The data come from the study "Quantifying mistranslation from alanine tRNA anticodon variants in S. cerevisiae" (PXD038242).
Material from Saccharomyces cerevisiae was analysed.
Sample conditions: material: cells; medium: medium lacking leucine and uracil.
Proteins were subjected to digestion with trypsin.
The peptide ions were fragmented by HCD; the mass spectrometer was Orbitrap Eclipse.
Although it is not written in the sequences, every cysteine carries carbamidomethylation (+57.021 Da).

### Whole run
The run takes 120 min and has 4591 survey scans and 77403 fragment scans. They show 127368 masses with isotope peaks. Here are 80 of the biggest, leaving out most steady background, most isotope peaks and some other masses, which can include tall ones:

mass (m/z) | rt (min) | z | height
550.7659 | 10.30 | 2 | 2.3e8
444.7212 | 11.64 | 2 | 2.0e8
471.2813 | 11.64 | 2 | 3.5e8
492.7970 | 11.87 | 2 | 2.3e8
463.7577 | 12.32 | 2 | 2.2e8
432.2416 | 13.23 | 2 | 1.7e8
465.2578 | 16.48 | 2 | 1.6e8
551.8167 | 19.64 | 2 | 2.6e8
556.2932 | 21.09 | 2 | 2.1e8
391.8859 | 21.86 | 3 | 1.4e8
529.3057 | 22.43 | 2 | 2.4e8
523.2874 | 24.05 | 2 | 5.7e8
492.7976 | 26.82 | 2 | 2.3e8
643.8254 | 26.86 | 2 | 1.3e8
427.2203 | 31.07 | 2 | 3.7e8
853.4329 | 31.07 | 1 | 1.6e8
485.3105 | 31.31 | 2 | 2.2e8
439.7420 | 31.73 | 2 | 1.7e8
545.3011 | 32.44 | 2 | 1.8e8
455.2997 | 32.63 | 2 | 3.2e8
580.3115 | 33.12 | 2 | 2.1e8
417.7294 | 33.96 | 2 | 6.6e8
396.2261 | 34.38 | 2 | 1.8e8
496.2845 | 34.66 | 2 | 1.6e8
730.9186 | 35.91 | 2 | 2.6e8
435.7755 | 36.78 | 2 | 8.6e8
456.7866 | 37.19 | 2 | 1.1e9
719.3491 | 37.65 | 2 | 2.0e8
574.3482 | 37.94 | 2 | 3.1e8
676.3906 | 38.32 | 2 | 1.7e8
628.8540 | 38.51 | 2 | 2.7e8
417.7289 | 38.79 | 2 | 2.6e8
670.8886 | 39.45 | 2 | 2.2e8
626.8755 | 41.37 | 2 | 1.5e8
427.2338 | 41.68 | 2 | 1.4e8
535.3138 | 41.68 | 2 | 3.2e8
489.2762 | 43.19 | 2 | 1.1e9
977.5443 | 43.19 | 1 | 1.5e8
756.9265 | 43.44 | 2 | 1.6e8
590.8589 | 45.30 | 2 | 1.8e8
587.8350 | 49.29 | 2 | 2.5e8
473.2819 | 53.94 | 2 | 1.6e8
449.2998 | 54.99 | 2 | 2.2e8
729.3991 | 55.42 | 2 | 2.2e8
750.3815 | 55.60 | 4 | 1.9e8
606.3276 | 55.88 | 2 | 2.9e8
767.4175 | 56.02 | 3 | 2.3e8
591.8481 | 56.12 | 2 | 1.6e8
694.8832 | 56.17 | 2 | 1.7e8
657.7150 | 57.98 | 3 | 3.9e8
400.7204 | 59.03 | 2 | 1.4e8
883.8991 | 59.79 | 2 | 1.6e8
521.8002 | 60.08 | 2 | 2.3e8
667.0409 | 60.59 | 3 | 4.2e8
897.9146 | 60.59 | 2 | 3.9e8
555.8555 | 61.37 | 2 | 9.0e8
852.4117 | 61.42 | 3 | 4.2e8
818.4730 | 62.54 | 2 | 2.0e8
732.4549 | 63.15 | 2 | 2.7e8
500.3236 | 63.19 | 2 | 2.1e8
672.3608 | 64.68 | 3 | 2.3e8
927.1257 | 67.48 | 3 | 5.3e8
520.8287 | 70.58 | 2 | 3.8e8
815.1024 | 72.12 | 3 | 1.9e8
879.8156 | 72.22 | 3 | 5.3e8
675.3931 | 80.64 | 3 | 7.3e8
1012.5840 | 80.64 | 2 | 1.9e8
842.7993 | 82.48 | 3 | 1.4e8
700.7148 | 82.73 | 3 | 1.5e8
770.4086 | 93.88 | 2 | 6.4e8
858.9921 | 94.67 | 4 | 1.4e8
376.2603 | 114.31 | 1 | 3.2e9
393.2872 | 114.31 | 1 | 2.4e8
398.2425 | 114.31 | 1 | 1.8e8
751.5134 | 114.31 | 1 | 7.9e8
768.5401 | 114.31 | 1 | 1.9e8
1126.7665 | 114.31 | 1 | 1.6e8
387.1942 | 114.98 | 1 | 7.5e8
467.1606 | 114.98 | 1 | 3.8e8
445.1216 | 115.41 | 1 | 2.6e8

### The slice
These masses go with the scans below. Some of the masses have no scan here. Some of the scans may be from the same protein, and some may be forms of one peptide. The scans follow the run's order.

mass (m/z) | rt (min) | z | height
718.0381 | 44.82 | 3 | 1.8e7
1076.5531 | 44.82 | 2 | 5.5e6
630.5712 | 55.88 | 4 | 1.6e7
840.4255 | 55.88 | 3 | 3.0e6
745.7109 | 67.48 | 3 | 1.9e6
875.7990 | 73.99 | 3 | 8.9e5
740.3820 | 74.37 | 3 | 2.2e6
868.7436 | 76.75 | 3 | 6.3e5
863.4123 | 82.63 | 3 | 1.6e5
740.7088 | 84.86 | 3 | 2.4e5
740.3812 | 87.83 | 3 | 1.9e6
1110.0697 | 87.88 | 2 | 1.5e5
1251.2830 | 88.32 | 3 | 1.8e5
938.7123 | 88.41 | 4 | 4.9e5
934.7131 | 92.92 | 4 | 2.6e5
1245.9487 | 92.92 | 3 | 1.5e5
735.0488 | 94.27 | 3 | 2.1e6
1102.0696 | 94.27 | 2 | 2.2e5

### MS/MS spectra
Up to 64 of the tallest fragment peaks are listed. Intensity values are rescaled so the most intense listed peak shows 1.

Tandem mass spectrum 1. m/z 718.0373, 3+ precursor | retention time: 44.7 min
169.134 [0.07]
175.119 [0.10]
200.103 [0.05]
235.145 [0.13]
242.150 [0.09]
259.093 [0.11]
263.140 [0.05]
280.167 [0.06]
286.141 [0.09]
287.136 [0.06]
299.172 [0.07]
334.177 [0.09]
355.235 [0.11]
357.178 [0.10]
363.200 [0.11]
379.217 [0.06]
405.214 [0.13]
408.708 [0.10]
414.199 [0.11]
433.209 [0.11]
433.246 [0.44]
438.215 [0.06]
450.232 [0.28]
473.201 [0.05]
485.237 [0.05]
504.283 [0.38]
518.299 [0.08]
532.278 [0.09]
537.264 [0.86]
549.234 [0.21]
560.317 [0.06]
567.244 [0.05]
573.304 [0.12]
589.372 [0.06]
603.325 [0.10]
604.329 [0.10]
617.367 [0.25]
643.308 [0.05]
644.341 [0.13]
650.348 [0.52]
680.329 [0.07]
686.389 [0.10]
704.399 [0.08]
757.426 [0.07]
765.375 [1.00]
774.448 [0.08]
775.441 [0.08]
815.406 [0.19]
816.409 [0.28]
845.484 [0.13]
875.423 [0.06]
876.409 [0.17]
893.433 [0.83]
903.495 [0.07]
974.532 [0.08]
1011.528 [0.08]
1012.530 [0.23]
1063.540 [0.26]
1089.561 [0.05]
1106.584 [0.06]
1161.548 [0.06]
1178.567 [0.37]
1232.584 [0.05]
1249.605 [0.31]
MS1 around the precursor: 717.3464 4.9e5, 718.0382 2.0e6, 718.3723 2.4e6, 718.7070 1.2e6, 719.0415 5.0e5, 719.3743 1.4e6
Interpretation: VYK[Acetyl]AISAQADK[Acetyl]QDISSSTR, probable, 90%
From: Fatty acid synthase subunit alpha (FAS2, P19097)
Ions assigned: y1 = 175.119; AQ internal = 200.103; a2 = 235.145; K[Acetyl]A internal = 242.150; b2 = 263.140; DK[Acetyl] internal = 286.141; SAQ internal = 287.136; K[Acetyl]Q internal = 299.172; YK[Acetyl] internal = 334.177; K[Acetyl]AI internal = 355.235; ADK[Acetyl] internal = 357.178; y3 = 363.200; b7-18^2 = 379.217; YK[Acetyl]A internal = 405.214; DK[Acetyl]Q internal = 414.199; y4-17 = 433.209; b3 = 433.246; y8-18^2 = 438.215; y4 = 450.232; QADK[Acetyl] internal = 485.237; b4 = 504.283; YK[Acetyl]AI internal = 518.299; y9^2 = 532.278; y5 = 537.264; a5 = 589.372; b5 = 617.367; y6 = 650.348; y12-18^2 = 680.329; b6-18 = 686.389; b6 = 704.399; b7-18 = 757.426; y7 = 765.375; b7 = 775.441; y8-18 = 875.423; y8-17 = 876.409; y8 = 893.433; b8 = 903.495; b9 = 974.532; y9 = 1063.540; b10 = 1089.561; y10-17 = 1161.548; y10 = 1178.567; y11-17 = 1232.584; y11 = 1249.605

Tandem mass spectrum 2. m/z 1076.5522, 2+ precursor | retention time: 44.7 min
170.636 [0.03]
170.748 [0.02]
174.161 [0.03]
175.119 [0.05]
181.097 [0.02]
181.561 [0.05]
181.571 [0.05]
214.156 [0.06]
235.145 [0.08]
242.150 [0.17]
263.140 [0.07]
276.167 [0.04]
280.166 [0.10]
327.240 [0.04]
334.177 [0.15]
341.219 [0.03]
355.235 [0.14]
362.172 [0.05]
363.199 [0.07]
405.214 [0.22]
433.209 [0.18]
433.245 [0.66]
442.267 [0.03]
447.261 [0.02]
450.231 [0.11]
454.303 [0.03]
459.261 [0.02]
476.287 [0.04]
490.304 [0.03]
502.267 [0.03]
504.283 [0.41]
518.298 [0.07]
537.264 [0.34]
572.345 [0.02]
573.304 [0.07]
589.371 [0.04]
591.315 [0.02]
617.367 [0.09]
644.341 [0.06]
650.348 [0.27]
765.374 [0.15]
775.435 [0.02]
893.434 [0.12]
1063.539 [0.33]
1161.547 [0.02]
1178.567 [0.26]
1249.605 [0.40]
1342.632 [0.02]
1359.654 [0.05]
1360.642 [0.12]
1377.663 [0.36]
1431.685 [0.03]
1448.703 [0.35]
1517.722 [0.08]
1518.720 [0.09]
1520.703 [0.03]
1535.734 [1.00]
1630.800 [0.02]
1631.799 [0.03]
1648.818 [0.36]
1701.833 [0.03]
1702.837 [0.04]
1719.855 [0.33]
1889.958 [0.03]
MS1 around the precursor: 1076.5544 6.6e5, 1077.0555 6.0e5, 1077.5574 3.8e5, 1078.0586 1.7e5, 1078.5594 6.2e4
The same neutral mass as scan 1, in a different charge state and at about the same time. Shared peaks include scan 1's y4, y5, y6, y7, y8, y9, y10 and y11.
Interpretation: VYK[Acetyl]AISAQADK[Acetyl]QDISSSTR, probable, 90%
From: Fatty acid synthase subunit alpha (FAS2, P19097)
Ions assigned: y1 = 175.119; K[Acetyl]A-28 internal = 214.156; a2 = 235.145; K[Acetyl]A internal = 242.150; b2 = 263.140; y2 = 276.167; YK[Acetyl] internal = 334.177; K[Acetyl]AI internal = 355.235; y3 = 363.199; YK[Acetyl]A internal = 405.214; y4-17 = 433.209; b3 = 433.245; K[Acetyl]AIS internal = 442.267; y4 = 450.231; a4 = 476.287; b4 = 504.283; YK[Acetyl]AI internal = 518.298; y5 = 537.264; a5 = 589.371; b5 = 617.367; y6 = 650.348; y7 = 765.374; b7 = 775.435; y8 = 893.434; y9 = 1063.539; y10-17 = 1161.547; y10 = 1178.567; y11 = 1249.605; y12-18 = 1359.654; y12-17 = 1360.642; y12 = 1377.663; y13-17 = 1431.685; y13 = 1448.703; y14-18 = 1517.722; y14-18+i = 1518.720; y14 = 1535.734; y15-18 = 1630.800; y15-17 = 1631.799; y15 = 1648.818; y16-18 = 1701.833; y16-18+i = 1702.837; y16 = 1719.855; y17 = 1889.958

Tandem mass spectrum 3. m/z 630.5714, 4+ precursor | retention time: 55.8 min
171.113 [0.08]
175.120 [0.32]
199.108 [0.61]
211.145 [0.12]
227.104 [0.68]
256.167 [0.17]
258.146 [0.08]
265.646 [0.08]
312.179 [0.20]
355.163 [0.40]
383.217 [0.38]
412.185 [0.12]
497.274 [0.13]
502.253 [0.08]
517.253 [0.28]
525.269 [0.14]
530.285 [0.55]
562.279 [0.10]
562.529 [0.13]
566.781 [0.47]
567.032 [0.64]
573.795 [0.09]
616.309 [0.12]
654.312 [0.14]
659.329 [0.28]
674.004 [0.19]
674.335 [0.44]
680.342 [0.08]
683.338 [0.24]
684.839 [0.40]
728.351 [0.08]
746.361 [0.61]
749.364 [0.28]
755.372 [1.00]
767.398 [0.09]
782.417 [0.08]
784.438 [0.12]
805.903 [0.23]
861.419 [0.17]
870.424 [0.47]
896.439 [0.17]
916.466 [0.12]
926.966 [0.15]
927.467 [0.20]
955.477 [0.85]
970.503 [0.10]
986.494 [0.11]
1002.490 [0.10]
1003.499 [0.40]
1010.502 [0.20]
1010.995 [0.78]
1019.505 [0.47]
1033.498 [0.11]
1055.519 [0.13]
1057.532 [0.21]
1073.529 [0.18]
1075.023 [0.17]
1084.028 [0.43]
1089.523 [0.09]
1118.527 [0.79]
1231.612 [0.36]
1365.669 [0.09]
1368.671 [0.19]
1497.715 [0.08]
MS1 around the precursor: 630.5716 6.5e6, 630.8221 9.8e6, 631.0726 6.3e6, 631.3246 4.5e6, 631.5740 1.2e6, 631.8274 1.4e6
Interpretation: AAIPEQGIELEHIDSK[Acetyl]SEFAHR, confident, 99%
From: Fatty acid synthase subunit alpha (FAS2, P19097)
Ions assigned: GI internal = 171.113; y1 = 175.120; PE-28 internal = 199.108; IP internal = 211.145; PE internal = 227.104; b3 = 256.167; SK[Acetyl] internal = 258.146; y4^2 = 265.646; y2 = 312.179; PEQ internal = 355.163; y3 = 383.217; PEQG internal = 412.185; y8^2 = 502.253; PEQGI internal = 525.269; y4 = 530.285; y19^4 = 566.781; y19^4+i = 567.032; y10^2 = 616.309; PEQGIE internal = 654.312; y5 = 659.329; y11^2 = 684.839; y6-18 = 728.351; y6 = 746.361; y12^2 = 749.364; y19^3 = 755.372; y13^2 = 805.903; y14-18^2 = 861.419; y14^2 = 870.424; y7 = 916.466; y15^2 = 926.966; y15^2+i = 927.467; y16^2 = 955.477; b18-18^2 = 986.494; y8 = 1003.499; y17-18^2 = 1010.502; y17-17^2 = 1010.995; y17^2 = 1019.505; y18-18^2 = 1075.023; y18^2 = 1084.028; y9 = 1118.527; y10 = 1231.612; y11 = 1368.671; y12 = 1497.715

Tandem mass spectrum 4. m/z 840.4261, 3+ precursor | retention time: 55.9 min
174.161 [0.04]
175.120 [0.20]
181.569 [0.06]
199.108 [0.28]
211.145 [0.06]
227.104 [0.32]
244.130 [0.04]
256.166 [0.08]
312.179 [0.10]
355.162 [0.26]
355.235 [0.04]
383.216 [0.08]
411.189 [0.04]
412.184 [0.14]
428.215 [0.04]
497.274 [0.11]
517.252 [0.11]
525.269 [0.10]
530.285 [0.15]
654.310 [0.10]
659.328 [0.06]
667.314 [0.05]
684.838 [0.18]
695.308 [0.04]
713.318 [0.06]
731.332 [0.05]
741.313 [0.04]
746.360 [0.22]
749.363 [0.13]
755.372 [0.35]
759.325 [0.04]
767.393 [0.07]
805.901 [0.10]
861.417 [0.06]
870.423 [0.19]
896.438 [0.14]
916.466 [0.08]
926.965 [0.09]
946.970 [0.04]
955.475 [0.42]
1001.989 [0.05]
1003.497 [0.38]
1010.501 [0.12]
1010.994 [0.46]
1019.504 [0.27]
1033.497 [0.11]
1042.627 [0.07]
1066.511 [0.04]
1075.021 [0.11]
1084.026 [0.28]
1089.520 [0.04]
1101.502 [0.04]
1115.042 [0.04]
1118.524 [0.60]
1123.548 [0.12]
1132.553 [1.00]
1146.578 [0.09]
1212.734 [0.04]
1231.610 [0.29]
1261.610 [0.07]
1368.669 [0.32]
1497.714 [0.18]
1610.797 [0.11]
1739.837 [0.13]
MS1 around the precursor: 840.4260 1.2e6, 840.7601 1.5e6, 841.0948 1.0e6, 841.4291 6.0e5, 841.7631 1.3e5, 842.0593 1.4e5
Same neutral mass as scan 3, in a different charge state and at about the same time. Recurring here: that scan's y12^2, y13^2, y14^2, y15^2, y16^2, y17^2, y18^2 and y19^3.
Interpretation: AAIPEQGIELEHIDSK[Acetyl]SEFAHR, confident, 99%
From: Fatty acid synthase subunit alpha (FAS2, P19097)
Ions assigned: y1 = 175.120; PE-28 internal = 199.108; IP internal = 211.145; PE internal = 227.104; b3 = 256.166; y2 = 312.179; PEQ internal = 355.162; y3 = 383.216; PEQG internal = 412.184; EQGI internal = 428.215; PEQGI internal = 525.269; y4 = 530.285; PEQGIE internal = 654.310; y5 = 659.328; y11^2 = 684.838; y6 = 746.360; y12^2 = 749.363; y19^3 = 755.372; y13^2 = 805.901; y14-18^2 = 861.417; y14^2 = 870.423; y7 = 916.466; y15^2 = 926.965; y16-17^2 = 946.970; y16^2 = 955.475; y8 = 1003.497; y17-18^2 = 1010.501; y17-17^2 = 1010.994; y17^2 = 1019.504; y18-18^2 = 1075.021; y18^2 = 1084.026; y9-17 = 1101.502; y9 = 1118.524; y19-18^2 = 1123.548; y19^2 = 1132.553; y10 = 1231.610; y11 = 1368.669; y12 = 1497.714; y13 = 1610.797; y14 = 1739.837

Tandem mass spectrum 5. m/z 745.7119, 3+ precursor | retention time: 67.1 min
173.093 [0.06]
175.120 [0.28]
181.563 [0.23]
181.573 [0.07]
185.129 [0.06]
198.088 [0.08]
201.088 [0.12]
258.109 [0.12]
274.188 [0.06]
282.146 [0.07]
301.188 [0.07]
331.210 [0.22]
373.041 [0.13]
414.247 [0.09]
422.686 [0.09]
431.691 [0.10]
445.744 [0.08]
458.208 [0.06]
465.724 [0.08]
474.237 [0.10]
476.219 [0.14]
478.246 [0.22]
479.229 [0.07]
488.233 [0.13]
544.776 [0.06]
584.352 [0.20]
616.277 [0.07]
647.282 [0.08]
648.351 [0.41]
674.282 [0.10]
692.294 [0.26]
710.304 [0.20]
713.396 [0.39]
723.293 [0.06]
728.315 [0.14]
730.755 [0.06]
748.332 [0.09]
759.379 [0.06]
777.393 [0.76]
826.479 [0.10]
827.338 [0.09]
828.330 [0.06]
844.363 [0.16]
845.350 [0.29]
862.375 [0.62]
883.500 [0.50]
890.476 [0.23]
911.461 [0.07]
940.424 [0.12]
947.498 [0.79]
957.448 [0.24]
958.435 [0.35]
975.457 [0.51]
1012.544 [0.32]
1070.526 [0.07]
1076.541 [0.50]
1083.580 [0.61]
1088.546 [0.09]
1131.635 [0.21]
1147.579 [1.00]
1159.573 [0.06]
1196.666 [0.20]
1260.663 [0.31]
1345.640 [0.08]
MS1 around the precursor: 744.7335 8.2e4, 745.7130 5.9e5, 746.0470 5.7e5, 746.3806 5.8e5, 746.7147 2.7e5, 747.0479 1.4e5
Interpretation: GTGLM[Oxidation]SANNIIAEGIEK[Acetyl]M[Oxidation]GVR, confident, 99%
From: Fatty acid synthase subunit alpha (FAS2, P19097)
Ions assigned: AE-28 internal = 173.093; y1 = 175.120; IA internal = 185.129; b3-18 = 198.088; AE internal = 201.088; AEG internal = 258.109; y2 = 274.188; y3 = 331.210; y4-64 = 414.247; y7^2 = 445.744; b5-18 = 458.208; K[Acetyl]M[Oxidation]GV internal = 474.237; b5 = 476.219; y4 = 478.246; y5-64 = 584.352; b7-18 = 616.277; y5 = 648.351; y6-64 = 713.396; b8 = 748.332; y6-18 = 759.379; y6 = 777.393; y7-64 = 826.479; b9-18 = 844.363; b9-17 = 845.350; b9 = 862.375; y8-64 = 883.500; y7 = 890.476; b10-64 = 911.461; y8 = 947.498; b10-18 = 957.448; b10-17 = 958.435; b10 = 975.457; y9-64 = 1012.544; b11-18 = 1070.526; y9 = 1076.541; y10-64 = 1083.580; b11 = 1088.546; y10 = 1147.579; b12 = 1159.573; y11-64 = 1196.666; y11 = 1260.663; b14 = 1345.640

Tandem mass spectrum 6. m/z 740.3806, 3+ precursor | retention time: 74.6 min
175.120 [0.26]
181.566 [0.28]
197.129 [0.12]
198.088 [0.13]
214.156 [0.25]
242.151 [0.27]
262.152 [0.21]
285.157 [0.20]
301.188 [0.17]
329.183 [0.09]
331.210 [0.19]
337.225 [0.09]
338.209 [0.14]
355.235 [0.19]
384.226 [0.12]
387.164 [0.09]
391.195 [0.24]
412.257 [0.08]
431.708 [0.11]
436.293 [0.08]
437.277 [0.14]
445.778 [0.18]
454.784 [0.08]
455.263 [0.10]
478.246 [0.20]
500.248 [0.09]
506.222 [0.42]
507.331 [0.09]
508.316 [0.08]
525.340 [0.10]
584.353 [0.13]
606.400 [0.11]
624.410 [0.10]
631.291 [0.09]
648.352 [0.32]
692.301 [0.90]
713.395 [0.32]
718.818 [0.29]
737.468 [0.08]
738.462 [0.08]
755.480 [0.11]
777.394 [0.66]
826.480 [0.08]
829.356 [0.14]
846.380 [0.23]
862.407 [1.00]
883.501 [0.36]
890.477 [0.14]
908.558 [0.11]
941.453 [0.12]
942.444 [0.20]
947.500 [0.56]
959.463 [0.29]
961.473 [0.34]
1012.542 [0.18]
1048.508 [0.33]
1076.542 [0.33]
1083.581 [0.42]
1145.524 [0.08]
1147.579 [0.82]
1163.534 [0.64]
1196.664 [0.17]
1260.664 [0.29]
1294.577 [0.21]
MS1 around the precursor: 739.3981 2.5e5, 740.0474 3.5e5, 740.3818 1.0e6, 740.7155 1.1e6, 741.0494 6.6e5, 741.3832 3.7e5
Relative to scan 5, this peptide measures about 15.99 Da lighter. The peaks in common include scan 5's y4, y5, y6, y7, y8, y9, y10 and y11. Shifted by that mass: that scan's b9 to 846.380, b10 to 959.463.
Interpretation: GTGLMSANNIIAEGIEK[Acetyl]M[Oxidation]GVR, confident, 99%
From: Fatty acid synthase subunit alpha (FAS2, P19097)
Ions assigned: y1 = 175.120; b3-18 = 198.088; a4 = 301.188; b4 = 329.183; y3 = 331.210; SANN internal = 387.164; NIIA internal = 412.257; NNII internal = 455.263; y4 = 478.246; y5-64 = 584.353; y5 = 648.352; y6-64 = 713.395; y6 = 777.394; y7-64 = 826.480; b9-17 = 829.356; b9 = 846.380; y8-64 = 883.501; y7 = 890.477; b10-18 = 941.453; b10-17 = 942.444; y8 = 947.500; b10 = 959.463; y9-64 = 1012.542; y9 = 1076.542; y10-64 = 1083.581; y10 = 1147.579; y11-64 = 1196.664; y11 = 1260.664

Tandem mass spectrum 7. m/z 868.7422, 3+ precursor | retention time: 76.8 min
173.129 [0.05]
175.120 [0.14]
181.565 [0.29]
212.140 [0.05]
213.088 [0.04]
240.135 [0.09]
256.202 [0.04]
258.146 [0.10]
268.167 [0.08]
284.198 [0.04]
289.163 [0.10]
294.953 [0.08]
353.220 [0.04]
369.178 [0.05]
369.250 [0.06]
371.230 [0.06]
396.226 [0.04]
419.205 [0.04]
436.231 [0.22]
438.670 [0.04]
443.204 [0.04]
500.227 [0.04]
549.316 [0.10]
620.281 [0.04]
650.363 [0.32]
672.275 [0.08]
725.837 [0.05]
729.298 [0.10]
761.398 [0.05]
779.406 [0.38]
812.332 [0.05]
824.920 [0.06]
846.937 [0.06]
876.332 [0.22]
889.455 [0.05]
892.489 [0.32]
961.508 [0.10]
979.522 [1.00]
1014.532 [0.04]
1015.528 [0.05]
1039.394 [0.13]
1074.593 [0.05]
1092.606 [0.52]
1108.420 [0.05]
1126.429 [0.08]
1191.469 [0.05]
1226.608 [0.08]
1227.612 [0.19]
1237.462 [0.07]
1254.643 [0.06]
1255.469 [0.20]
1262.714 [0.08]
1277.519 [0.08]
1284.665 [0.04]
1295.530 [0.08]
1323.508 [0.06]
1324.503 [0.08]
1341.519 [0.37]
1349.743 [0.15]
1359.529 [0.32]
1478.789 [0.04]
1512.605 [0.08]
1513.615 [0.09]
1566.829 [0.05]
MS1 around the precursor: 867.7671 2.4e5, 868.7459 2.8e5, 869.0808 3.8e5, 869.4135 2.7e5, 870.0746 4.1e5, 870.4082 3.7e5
Interpretation: HGTFGGDGM[Oxidation]YSESK[Acetyl]LSLETLFNR, confident, 99%
From: Fatty acid synthase subunit alpha (FAS2, P19097)
Ions assigned: y1 = 175.120; SK[Acetyl]-18 internal = 240.135; K[Acetyl]L-28 internal = 256.202; SK[Acetyl] internal = 258.146; K[Acetyl]L internal = 284.198; y2 = 289.163; SK[Acetyl]L-18 internal = 353.220; SK[Acetyl]L internal = 371.230; y3-17 = 419.205; y3 = 436.231; b9^2 = 438.670; b4 = 443.204; b5 = 500.227; y4 = 549.316; y5 = 650.363; b7 = 672.275; b8 = 729.298; y6-18 = 761.398; y6 = 779.406; b9-64 = 812.332; b9 = 876.332; y7 = 892.489; y8-18 = 961.508; y8 = 979.522; b10 = 1039.394; y9-18 = 1074.593; y9 = 1092.606; b11-18 = 1108.420; b11 = 1126.429; b12-64 = 1191.469; b12-18 = 1237.462; b12 = 1255.469; y10 = 1262.714; b13-18 = 1324.503; y11 = 1349.743; y12 = 1478.789; b14 = 1512.605; b14+i = 1513.615

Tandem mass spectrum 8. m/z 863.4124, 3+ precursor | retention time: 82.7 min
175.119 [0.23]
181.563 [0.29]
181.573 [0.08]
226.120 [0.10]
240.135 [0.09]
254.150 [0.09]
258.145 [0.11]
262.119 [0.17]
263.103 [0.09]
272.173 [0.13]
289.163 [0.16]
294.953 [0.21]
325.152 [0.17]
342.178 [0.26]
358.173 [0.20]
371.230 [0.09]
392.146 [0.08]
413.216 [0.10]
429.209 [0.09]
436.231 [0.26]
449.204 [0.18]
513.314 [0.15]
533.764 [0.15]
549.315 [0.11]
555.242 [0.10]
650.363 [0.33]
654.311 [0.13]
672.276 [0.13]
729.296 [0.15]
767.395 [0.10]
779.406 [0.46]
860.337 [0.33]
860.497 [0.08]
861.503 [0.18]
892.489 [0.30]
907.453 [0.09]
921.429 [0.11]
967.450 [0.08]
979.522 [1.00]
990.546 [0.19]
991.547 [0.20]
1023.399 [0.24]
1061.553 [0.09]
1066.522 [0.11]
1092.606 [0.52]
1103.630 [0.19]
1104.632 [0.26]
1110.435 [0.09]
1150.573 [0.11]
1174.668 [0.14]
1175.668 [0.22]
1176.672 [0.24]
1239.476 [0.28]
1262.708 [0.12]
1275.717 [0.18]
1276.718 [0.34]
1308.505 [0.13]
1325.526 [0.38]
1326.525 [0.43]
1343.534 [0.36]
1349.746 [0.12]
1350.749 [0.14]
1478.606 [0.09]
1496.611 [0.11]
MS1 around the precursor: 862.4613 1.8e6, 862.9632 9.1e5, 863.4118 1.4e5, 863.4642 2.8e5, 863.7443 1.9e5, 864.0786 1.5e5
Relative to scan 7, the neutral mass is about 15.99 Da lighter. Shared peaks include scan 7's y4, y5, y6, y7, y8, y9, y10 and y11. Moved by the same mass: that scan's b9 to 860.337, b10 to 1023.399, b11 to 1110.435, b12 to 1239.476, b14 to 1496.611.
Interpretation: HGTFGGDGMYSESK[Acetyl]LSLETLFNR, confident, 99%
From: Fatty acid synthase subunit alpha (FAS2, P19097)
Ions assigned: y1 = 175.119; SK[Acetyl]-18 internal = 240.135; SK[Acetyl] internal = 258.145; FN internal = 262.119; y2 = 289.163; SK[Acetyl]L internal = 371.230; y3 = 436.231; y4 = 549.315; y5 = 650.363; b7 = 672.276; b8 = 729.296; y6 = 779.406; b9 = 860.337; y7 = 892.489; y8 = 979.522; b10 = 1023.399; y9 = 1092.606; b11 = 1110.435; b12 = 1239.476; y10 = 1262.708; b13-18 = 1308.505; y11 = 1349.746; y11+i = 1350.749; b14-18 = 1478.606; b14 = 1496.611

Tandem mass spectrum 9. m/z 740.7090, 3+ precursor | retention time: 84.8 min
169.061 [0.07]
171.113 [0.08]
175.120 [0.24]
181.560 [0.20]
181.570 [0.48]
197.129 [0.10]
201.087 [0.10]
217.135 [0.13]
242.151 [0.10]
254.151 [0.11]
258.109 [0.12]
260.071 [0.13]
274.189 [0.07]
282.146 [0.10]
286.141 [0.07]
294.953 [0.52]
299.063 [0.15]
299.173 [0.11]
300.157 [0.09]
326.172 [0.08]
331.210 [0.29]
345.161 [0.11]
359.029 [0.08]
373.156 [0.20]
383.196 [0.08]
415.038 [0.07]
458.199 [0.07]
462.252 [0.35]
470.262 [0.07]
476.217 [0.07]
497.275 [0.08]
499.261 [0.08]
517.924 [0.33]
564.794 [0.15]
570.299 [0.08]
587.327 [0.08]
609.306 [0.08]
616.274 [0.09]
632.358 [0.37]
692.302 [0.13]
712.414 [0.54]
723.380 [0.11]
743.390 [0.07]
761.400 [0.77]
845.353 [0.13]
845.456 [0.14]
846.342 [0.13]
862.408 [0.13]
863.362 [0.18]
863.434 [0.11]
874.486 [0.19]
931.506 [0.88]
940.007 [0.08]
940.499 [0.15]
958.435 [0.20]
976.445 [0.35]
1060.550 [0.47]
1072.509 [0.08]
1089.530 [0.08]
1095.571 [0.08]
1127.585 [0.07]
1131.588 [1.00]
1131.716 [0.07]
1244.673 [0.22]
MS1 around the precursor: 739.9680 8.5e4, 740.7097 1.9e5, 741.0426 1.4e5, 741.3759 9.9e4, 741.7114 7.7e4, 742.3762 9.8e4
Compared with scan 5, this peptide measures about 15.01 Da lighter. Shared peaks include scan 5's b5, y1, y2 and y3.
Interpretation: GTGLM[Oxidation]SANN[Deamidated]IIAEGIEK[Acetyl]MGVR, possible, 55%; alternatively GTGLM[Oxidation]SAN[Deamidated]NIIAEGIEK[Acetyl]MGVR, unlikely, 35%
From: Fatty acid synthase subunit alpha (FAS2, P19097)
Ions assigned for the first candidate: GL internal = 171.113; y1 = 175.120; AE internal = 201.087; AEG internal = 258.109; y2 = 274.189; EK[Acetyl]-18 internal = 282.146; EK[Acetyl] internal = 300.157; y3 = 331.210; y4 = 462.252; GIEK[Acetyl] internal = 470.262; b5 = 476.217; b7-18 = 616.274; y5 = 632.358; y6-18 = 743.390; y6 = 761.400; b9-18 = 845.353; b9-17 = 846.342; b9 = 863.362; y7 = 874.486; y8 = 931.506; b10-18 = 958.435; b10 = 976.445; y9 = 1060.550; b11-17 = 1072.509; b11 = 1089.530; y10 = 1131.588; y11 = 1244.673

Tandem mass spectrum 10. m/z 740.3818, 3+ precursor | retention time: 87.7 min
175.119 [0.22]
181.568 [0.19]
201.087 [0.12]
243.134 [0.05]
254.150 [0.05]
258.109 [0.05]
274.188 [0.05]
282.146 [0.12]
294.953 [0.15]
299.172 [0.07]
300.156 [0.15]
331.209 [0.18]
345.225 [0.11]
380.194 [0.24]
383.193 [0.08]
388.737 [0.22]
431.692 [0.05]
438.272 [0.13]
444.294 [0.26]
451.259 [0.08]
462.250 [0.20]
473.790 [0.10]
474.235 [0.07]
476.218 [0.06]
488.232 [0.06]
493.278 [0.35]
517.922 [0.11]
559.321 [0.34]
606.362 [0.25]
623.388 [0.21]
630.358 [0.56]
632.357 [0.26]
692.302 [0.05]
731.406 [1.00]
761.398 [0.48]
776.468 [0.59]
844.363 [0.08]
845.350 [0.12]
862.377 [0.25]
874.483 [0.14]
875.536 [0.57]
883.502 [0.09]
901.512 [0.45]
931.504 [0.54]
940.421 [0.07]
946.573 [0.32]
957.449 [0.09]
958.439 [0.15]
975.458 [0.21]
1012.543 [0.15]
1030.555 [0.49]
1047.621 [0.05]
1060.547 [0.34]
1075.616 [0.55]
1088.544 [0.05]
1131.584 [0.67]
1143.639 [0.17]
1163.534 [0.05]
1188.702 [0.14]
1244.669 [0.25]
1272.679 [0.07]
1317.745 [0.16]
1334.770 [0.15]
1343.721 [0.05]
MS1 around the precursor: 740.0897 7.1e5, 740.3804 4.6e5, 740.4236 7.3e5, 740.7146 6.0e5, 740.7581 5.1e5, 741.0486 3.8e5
Against scan 5, this peptide measures about 15.99 Da lighter. Recurring here: scan 5's b5, b9, b10, b11, y1, y2 and y3. Shifted by that mass: that scan's y4 to 462.250, y5 to 632.357, y6 to 761.398, y7 to 874.483, y8 to 931.504.
Interpretation: GTGLM[Oxidation]SANNIIAEGIEK[Acetyl]MGVR, confident, 99%
From: Fatty acid synthase subunit alpha (FAS2, P19097)
Ions assigned: y1 = 175.119; AEG internal = 258.109; y2 = 274.188; EGI-18 internal = 282.146; EGI internal = 300.156; y3 = 331.209; y4 = 462.250; b5 = 476.218; y5 = 632.357; y6 = 761.398; b9-18 = 844.363; b9-17 = 845.350; b9 = 862.377; y7 = 874.483; y8 = 931.504; b10-18 = 957.449; b10-17 = 958.439; b10 = 975.458; y9 = 1060.547; b11 = 1088.544; y10 = 1131.584; y11 = 1244.669

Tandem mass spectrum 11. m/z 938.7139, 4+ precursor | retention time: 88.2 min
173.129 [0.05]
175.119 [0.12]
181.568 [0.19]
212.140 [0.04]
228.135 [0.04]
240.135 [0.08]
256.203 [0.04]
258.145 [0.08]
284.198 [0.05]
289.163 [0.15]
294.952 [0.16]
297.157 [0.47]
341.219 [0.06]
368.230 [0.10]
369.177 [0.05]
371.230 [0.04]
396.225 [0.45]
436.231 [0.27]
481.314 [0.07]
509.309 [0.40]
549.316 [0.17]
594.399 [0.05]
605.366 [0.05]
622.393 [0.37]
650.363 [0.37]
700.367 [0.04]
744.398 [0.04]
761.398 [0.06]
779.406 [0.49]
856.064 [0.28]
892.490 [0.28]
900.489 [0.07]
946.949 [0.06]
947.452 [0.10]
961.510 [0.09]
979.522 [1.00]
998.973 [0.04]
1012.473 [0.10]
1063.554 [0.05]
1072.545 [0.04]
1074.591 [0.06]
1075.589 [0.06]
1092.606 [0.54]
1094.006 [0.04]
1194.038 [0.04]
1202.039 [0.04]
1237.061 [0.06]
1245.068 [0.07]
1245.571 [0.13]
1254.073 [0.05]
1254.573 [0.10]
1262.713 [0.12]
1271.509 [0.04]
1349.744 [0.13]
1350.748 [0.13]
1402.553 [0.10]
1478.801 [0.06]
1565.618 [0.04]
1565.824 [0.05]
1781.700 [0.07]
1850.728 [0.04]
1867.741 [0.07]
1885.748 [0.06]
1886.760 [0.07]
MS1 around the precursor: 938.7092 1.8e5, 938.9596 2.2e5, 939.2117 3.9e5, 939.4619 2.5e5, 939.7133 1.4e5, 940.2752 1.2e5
Against scan 7, the neutral mass is about 1147.62 Da heavier. Shared peaks include scan 7's y4, y5, y6, y7, y8, y9, y10 and y11. Shifted by that mass, divided by the ion's charge: that scan's b9^2 to 1012.473 (b20^2 here).
Interpretation: PAQVILPM[Oxidation]SPNHGTFGGDGMYSESK[Acetyl]LSLETLFNR, probable, 85%; alternatively PAQVILPMSPNHGTFGGDGM[Oxidation]YSESK[Acetyl]LSLETLFNR, unlikely, 10%
From: Fatty acid synthase subunit alpha (FAS2, P19097)
Ions assigned for the first candidate: y1 = 175.119; QV internal = 228.135; SK[Acetyl]-18 internal = 240.135; K[Acetyl]L-28 internal = 256.203; SK[Acetyl] internal = 258.145; K[Acetyl]L internal = 284.198; y2 = 289.163; b3 = 297.157; QVI internal = 341.219; a4 = 368.230; SK[Acetyl]L internal = 371.230; b4 = 396.225; y3 = 436.231; a5 = 481.314; b5 = 509.309; y4 = 549.316; a6 = 594.399; b6-17 = 605.366; b6 = 622.393; y5 = 650.363; y6-18 = 761.398; y6 = 779.406; y7 = 892.490; b19^2 = 946.949; b19^2+i = 947.452; y8-18 = 961.510; y8 = 979.522; b20^2 = 1012.473; y9-18 = 1074.591; y9-17 = 1075.589; y9 = 1092.606; b21^2 = 1094.006; b23^2 = 1202.039; y10 = 1262.713; y11 = 1349.744; y11+i = 1350.748; y13 = 1565.824

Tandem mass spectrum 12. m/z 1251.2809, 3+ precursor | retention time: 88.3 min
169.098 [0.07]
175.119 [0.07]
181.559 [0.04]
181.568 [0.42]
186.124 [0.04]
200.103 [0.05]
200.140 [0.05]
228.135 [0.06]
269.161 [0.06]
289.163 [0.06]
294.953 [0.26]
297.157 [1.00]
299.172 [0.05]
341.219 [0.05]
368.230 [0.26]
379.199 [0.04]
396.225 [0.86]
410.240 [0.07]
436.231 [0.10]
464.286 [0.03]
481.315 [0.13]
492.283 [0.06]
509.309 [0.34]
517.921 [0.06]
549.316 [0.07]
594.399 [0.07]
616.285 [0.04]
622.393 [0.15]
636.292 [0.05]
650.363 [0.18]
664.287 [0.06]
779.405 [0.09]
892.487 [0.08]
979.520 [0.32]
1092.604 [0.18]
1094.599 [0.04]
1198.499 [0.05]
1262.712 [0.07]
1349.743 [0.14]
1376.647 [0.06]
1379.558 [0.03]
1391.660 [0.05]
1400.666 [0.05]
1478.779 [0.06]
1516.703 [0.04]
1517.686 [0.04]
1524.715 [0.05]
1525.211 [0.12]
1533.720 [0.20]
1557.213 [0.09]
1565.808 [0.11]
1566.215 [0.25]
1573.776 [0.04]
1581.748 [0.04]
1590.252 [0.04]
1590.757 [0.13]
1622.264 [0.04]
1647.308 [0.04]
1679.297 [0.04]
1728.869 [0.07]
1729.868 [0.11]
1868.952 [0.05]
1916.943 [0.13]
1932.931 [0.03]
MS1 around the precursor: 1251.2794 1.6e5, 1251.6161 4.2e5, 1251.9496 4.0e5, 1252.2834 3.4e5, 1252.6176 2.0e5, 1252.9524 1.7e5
The same neutral mass as scan 11, at another charge and at about the same time. Shared peaks include scan 11's y5, y6, y7, y8, y9, y10, y11 and y13.
Interpretation: PAQVILPM[Oxidation]SPNHGTFGGDGMYSESK[Acetyl]LSLETLFNR, probable, 85%; alternatively PAQVILPMSPNHGTFGGDGM[Oxidation]YSESK[Acetyl]LSLETLFNR, unlikely, 10%
From: Fatty acid synthase subunit alpha (FAS2, P19097)
Ions assigned for the first candidate: b2 = 169.098; y1 = 175.119; AQ internal = 200.103; QV-28 internal = 200.140; QV internal = 228.135; a3 = 269.161; y2 = 289.163; b3 = 297.157; AQV internal = 299.172; QVI internal = 341.219; a4 = 368.230; b4-17 = 379.199; b4 = 396.225; y3 = 436.231; a5 = 481.315; b5-17 = 492.283; b5 = 509.309; y4 = 549.316; a6 = 594.399; b6 = 622.393; y5 = 650.363; y6 = 779.405; y7 = 892.487; y8 = 979.520; y9 = 1092.604; y10 = 1262.712; y11 = 1349.743; y12 = 1478.779; y28-17^2 = 1557.213; y13 = 1565.808; y29-64^2 = 1590.252; y29-64^2+i = 1590.757; y29^2 = 1622.264; y14 = 1728.869; y14+i = 1729.868; y16 = 1916.943

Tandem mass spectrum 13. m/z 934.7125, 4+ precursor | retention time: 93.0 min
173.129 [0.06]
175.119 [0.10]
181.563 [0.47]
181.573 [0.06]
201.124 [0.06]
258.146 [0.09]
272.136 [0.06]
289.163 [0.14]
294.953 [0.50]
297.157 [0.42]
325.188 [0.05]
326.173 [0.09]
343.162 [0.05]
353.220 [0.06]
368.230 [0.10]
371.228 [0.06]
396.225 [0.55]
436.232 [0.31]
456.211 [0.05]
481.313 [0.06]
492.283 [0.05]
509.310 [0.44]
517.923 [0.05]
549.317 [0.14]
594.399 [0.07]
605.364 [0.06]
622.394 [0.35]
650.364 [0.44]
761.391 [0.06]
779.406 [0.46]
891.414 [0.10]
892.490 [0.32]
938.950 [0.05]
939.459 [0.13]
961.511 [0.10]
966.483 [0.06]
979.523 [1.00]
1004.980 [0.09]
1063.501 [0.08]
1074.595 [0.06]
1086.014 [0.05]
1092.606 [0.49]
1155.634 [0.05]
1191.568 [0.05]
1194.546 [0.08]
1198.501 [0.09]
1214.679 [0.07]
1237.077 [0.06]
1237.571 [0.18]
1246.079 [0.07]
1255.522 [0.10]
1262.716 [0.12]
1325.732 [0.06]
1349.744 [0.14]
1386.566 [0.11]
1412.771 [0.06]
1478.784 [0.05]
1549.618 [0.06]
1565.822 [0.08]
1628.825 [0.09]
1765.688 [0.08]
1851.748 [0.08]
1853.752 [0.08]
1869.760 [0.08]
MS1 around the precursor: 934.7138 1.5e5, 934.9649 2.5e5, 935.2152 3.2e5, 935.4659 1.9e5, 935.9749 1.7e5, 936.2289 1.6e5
Against scan 12, this peptide measures about 16.00 Da lighter. Recurring here: scan 12's y6, y7, y8, y9, y10, y11, y12 and y13.
Interpretation: PAQVILPMSPNHGTFGGDGMYSESK[Acetyl]LSLETLFNR, confident, 99%
From: Fatty acid synthase subunit alpha (FAS2, P19097)
Ions assigned: LS-28 internal = 173.129; y1 = 175.119; LS internal = 201.124; SK[Acetyl] internal = 258.146; y2-17 = 272.136; y2 = 289.163; b3 = 297.157; SK[Acetyl]L-18 internal = 353.220; a4 = 368.230; SK[Acetyl]L internal = 371.228; b4 = 396.225; y3 = 436.232; a5 = 481.313; b5-17 = 492.283; b5 = 509.310; y4 = 549.317; a6 = 594.399; b6-17 = 605.364; b6 = 622.394; y5 = 650.364; y6-18 = 761.391; y6 = 779.406; y7 = 892.490; b19^2 = 938.950; y8-18 = 961.511; y8 = 979.523; y9-18 = 1074.595; b21^2 = 1086.014; y9 = 1092.606; b24^2 = 1237.571; y10 = 1262.716; y11 = 1349.744; y12 = 1478.784; y13 = 1565.822

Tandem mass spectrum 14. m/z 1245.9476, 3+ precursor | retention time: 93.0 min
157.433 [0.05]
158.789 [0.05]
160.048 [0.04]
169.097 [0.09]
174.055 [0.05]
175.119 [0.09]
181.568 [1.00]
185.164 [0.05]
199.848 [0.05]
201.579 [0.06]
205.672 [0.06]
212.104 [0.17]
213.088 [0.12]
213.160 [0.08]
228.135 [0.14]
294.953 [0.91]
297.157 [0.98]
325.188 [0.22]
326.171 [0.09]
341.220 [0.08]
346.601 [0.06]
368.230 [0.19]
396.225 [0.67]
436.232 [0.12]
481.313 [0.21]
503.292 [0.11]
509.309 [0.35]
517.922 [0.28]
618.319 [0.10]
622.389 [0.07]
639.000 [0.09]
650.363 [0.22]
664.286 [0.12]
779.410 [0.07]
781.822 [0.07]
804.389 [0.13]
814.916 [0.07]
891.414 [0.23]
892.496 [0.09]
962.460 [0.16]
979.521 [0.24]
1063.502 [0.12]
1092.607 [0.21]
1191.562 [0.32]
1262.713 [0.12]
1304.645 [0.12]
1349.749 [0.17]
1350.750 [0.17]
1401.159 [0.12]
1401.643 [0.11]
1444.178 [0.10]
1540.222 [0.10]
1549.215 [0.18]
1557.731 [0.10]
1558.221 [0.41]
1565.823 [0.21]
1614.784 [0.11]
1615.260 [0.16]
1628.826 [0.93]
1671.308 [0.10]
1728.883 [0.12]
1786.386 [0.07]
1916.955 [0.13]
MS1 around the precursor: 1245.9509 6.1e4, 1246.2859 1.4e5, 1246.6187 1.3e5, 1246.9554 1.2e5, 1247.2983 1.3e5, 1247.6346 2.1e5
Same neutral mass as scan 13, in a different charge state and at about the same time. Recurring here: scan 13's y5, y6, y7, y8, y9, y10, y11 and y13.
Interpretation: PAQVILPMSPNHGTFGGDGMYSESK[Acetyl]LSLETLFNR, confident, 99%
From: Fatty acid synthase subunit alpha (FAS2, P19097)
Ions assigned: b2 = 169.097; y1 = 175.119; b3 = 297.157; QVI internal = 341.220; a4 = 368.230; b4 = 396.225; y3 = 436.232; a5 = 481.313; b5 = 509.309; b6 = 622.389; y5 = 650.363; PMSPNH internal = 664.286; y6 = 779.410; y7 = 892.496; y8 = 979.521; y9 = 1092.607; y10 = 1262.713; y11 = 1349.749; y11+i = 1350.750; y28-17^2 = 1549.215; y28^2 = 1557.731; y13 = 1565.823; y14 = 1728.883; y16 = 1916.955

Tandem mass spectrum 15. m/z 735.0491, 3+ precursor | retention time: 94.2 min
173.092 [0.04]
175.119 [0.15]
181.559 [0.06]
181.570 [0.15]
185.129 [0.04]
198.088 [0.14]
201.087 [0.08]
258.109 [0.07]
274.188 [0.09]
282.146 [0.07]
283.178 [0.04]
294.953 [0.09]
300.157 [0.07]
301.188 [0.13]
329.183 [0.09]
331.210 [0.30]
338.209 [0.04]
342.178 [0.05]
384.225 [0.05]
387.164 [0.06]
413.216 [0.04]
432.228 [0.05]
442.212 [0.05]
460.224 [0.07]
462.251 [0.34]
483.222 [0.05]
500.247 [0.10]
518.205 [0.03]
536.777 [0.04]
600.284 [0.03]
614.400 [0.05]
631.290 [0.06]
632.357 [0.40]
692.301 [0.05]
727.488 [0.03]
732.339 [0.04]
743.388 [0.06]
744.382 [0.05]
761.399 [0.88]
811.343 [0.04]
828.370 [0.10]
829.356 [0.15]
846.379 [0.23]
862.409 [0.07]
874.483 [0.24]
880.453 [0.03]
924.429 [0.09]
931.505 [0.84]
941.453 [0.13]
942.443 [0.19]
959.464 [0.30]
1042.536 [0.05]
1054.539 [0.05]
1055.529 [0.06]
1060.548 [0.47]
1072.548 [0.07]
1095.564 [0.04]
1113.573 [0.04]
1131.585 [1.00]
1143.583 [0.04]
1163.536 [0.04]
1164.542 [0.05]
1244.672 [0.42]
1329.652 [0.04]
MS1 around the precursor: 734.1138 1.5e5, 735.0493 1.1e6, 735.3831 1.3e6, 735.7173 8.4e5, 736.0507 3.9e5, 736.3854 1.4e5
Against scan 6, this peptide measures about 15.99 Da lighter. The peaks in common include scan 6's b4, b9, b10, y1 and y3. Moved by the same mass: that scan's y4 to 462.251, y5 to 632.357, y6 to 761.399, y7 to 874.483, y8 to 931.505.
Interpretation: GTGLMSANNIIAEGIEK[Acetyl]MGVR, confident, 99%
From: Fatty acid synthase subunit alpha (FAS2, P19097)
Ions assigned: AE-28 internal = 173.092; y1 = 175.119; IA internal = 185.129; b3-18 = 198.088; AE internal = 201.087; AEG internal = 258.109; y2 = 274.188; EK[Acetyl]-18 internal = 282.146; EK[Acetyl] internal = 300.157; a4 = 301.188; b4 = 329.183; y3 = 331.210; NNI internal = 342.178; SANN internal = 387.164; ANNI internal = 413.216; a5 = 432.228; b5-18 = 442.212; b5 = 460.224; y4 = 462.251; b7-18 = 600.284; y5 = 632.357; b8 = 732.339; y6-18 = 743.388; y6 = 761.399; b9-18 = 828.370; b9-17 = 829.356; b9 = 846.379; y7 = 874.483; y8 = 931.505; b10-18 = 941.453; b10-17 = 942.443; b10 = 959.464; y9-18 = 1042.536; b11-18 = 1054.539; b11-17 = 1055.529; y9 = 1060.548; b11 = 1072.548; y10-18 = 1113.573; y10 = 1131.585; b12 = 1143.583; y11 = 1244.672; b14 = 1329.652

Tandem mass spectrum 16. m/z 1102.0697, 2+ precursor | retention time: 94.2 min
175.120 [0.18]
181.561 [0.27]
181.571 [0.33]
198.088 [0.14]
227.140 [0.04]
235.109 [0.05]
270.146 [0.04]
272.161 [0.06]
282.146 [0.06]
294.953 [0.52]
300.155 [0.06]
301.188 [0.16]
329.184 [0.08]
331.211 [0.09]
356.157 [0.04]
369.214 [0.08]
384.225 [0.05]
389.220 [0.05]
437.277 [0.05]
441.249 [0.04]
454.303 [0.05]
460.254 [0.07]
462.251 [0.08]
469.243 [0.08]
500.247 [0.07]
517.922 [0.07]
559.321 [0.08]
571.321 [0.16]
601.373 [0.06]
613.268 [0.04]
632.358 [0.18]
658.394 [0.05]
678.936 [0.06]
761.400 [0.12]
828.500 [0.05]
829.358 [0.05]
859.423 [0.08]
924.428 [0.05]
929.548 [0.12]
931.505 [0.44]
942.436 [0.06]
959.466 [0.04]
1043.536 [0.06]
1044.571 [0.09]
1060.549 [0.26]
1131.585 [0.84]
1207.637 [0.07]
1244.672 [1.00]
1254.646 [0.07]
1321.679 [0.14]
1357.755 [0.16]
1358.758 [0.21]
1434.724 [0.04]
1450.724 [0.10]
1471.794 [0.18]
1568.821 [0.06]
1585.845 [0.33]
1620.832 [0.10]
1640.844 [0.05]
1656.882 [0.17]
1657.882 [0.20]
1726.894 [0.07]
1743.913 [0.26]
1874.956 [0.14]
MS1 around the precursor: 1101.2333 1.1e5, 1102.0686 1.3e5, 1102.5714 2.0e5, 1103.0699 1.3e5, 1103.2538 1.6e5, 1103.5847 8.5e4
Same neutral mass as scan 15, at another charge and at about the same time. The peaks in common include scan 15's y3, y4, y5, y6, y8, y9, y10 and y11.
Interpretation: GTGLMSANNIIAEGIEK[Acetyl]MGVR, confident, 99%
From: Fatty acid synthase subunit alpha (FAS2, P19097)
Ions assigned: y1 = 175.120; b3-18 = 198.088; TGL internal = 272.161; EK[Acetyl]-18 internal = 282.146; EK[Acetyl] internal = 300.155; a4 = 301.188; b4 = 329.184; y3 = 331.211; y4 = 462.251; y5 = 632.358; y6 = 761.400; b9-17 = 829.358; y8 = 931.505; b10-17 = 942.436; b10 = 959.466; y9 = 1060.549; y10 = 1131.585; y11 = 1244.672; y12 = 1357.755; y12+i = 1358.758; y13 = 1471.794; y14-17 = 1568.821; y14 = 1585.845; y15 = 1656.882; y15+i = 1657.882; y16-17 = 1726.894; y16 = 1743.913; y17 = 1874.956

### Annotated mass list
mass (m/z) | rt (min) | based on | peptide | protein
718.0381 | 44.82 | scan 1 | VYK[Acetyl]AISAQADK[Acetyl]QDISSSTR | FAS2
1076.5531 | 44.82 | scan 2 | VYK[Acetyl]AISAQADK[Acetyl]QDISSSTR | FAS2
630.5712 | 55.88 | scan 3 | AAIPEQGIELEHIDSK[Acetyl]SEFAHR | FAS2
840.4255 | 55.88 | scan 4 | AAIPEQGIELEHIDSK[Acetyl]SEFAHR | FAS2
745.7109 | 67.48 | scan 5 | GTGLM[Oxidation]SANNIIAEGIEK[Acetyl]M[Oxidation]GVR | FAS2
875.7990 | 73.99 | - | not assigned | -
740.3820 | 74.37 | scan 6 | GTGLMSANNIIAEGIEK[Acetyl]M[Oxidation]GVR | FAS2
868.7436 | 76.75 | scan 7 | HGTFGGDGM[Oxidation]YSESK[Acetyl]LSLETLFNR | FAS2
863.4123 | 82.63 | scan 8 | HGTFGGDGMYSESK[Acetyl]LSLETLFNR | FAS2
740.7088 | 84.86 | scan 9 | GTGLM[Oxidation]SANN[Deamidated]IIAEGIEK[Acetyl]MGVR (uncertain) | FAS2
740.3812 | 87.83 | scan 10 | GTGLM[Oxidation]SANNIIAEGIEK[Acetyl]MGVR | FAS2
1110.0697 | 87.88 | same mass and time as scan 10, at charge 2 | GTGLM[Oxidation]SANNIIAEGIEK[Acetyl]MGVR | FAS2
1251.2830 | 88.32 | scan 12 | PAQVILPM[Oxidation]SPNHGTFGGDGMYSESK[Acetyl]LSLETLFNR (site uncertain) | FAS2
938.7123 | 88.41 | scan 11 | PAQVILPM[Oxidation]SPNHGTFGGDGMYSESK[Acetyl]LSLETLFNR (site uncertain) | FAS2
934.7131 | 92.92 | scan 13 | PAQVILPMSPNHGTFGGDGMYSESK[Acetyl]LSLETLFNR | FAS2
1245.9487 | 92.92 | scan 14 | PAQVILPMSPNHGTFGGDGMYSESK[Acetyl]LSLETLFNR | FAS2
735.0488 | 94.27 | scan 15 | GTGLMSANNIIAEGIEK[Acetyl]MGVR | FAS2
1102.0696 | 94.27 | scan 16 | GTGLMSANNIIAEGIEK[Acetyl]MGVR | FAS2

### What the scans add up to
- Scans 1, 2, 3, 4, 5, 6, 7, 8, 9, 10, 11, 12, 13, 14, 15 and 16: 5 peptides of Fatty acid synthase subunit alpha (FAS2, P19097). These scans cover residues 550-568, 772-793, 819-852 and 874-894 of its 1887 residues.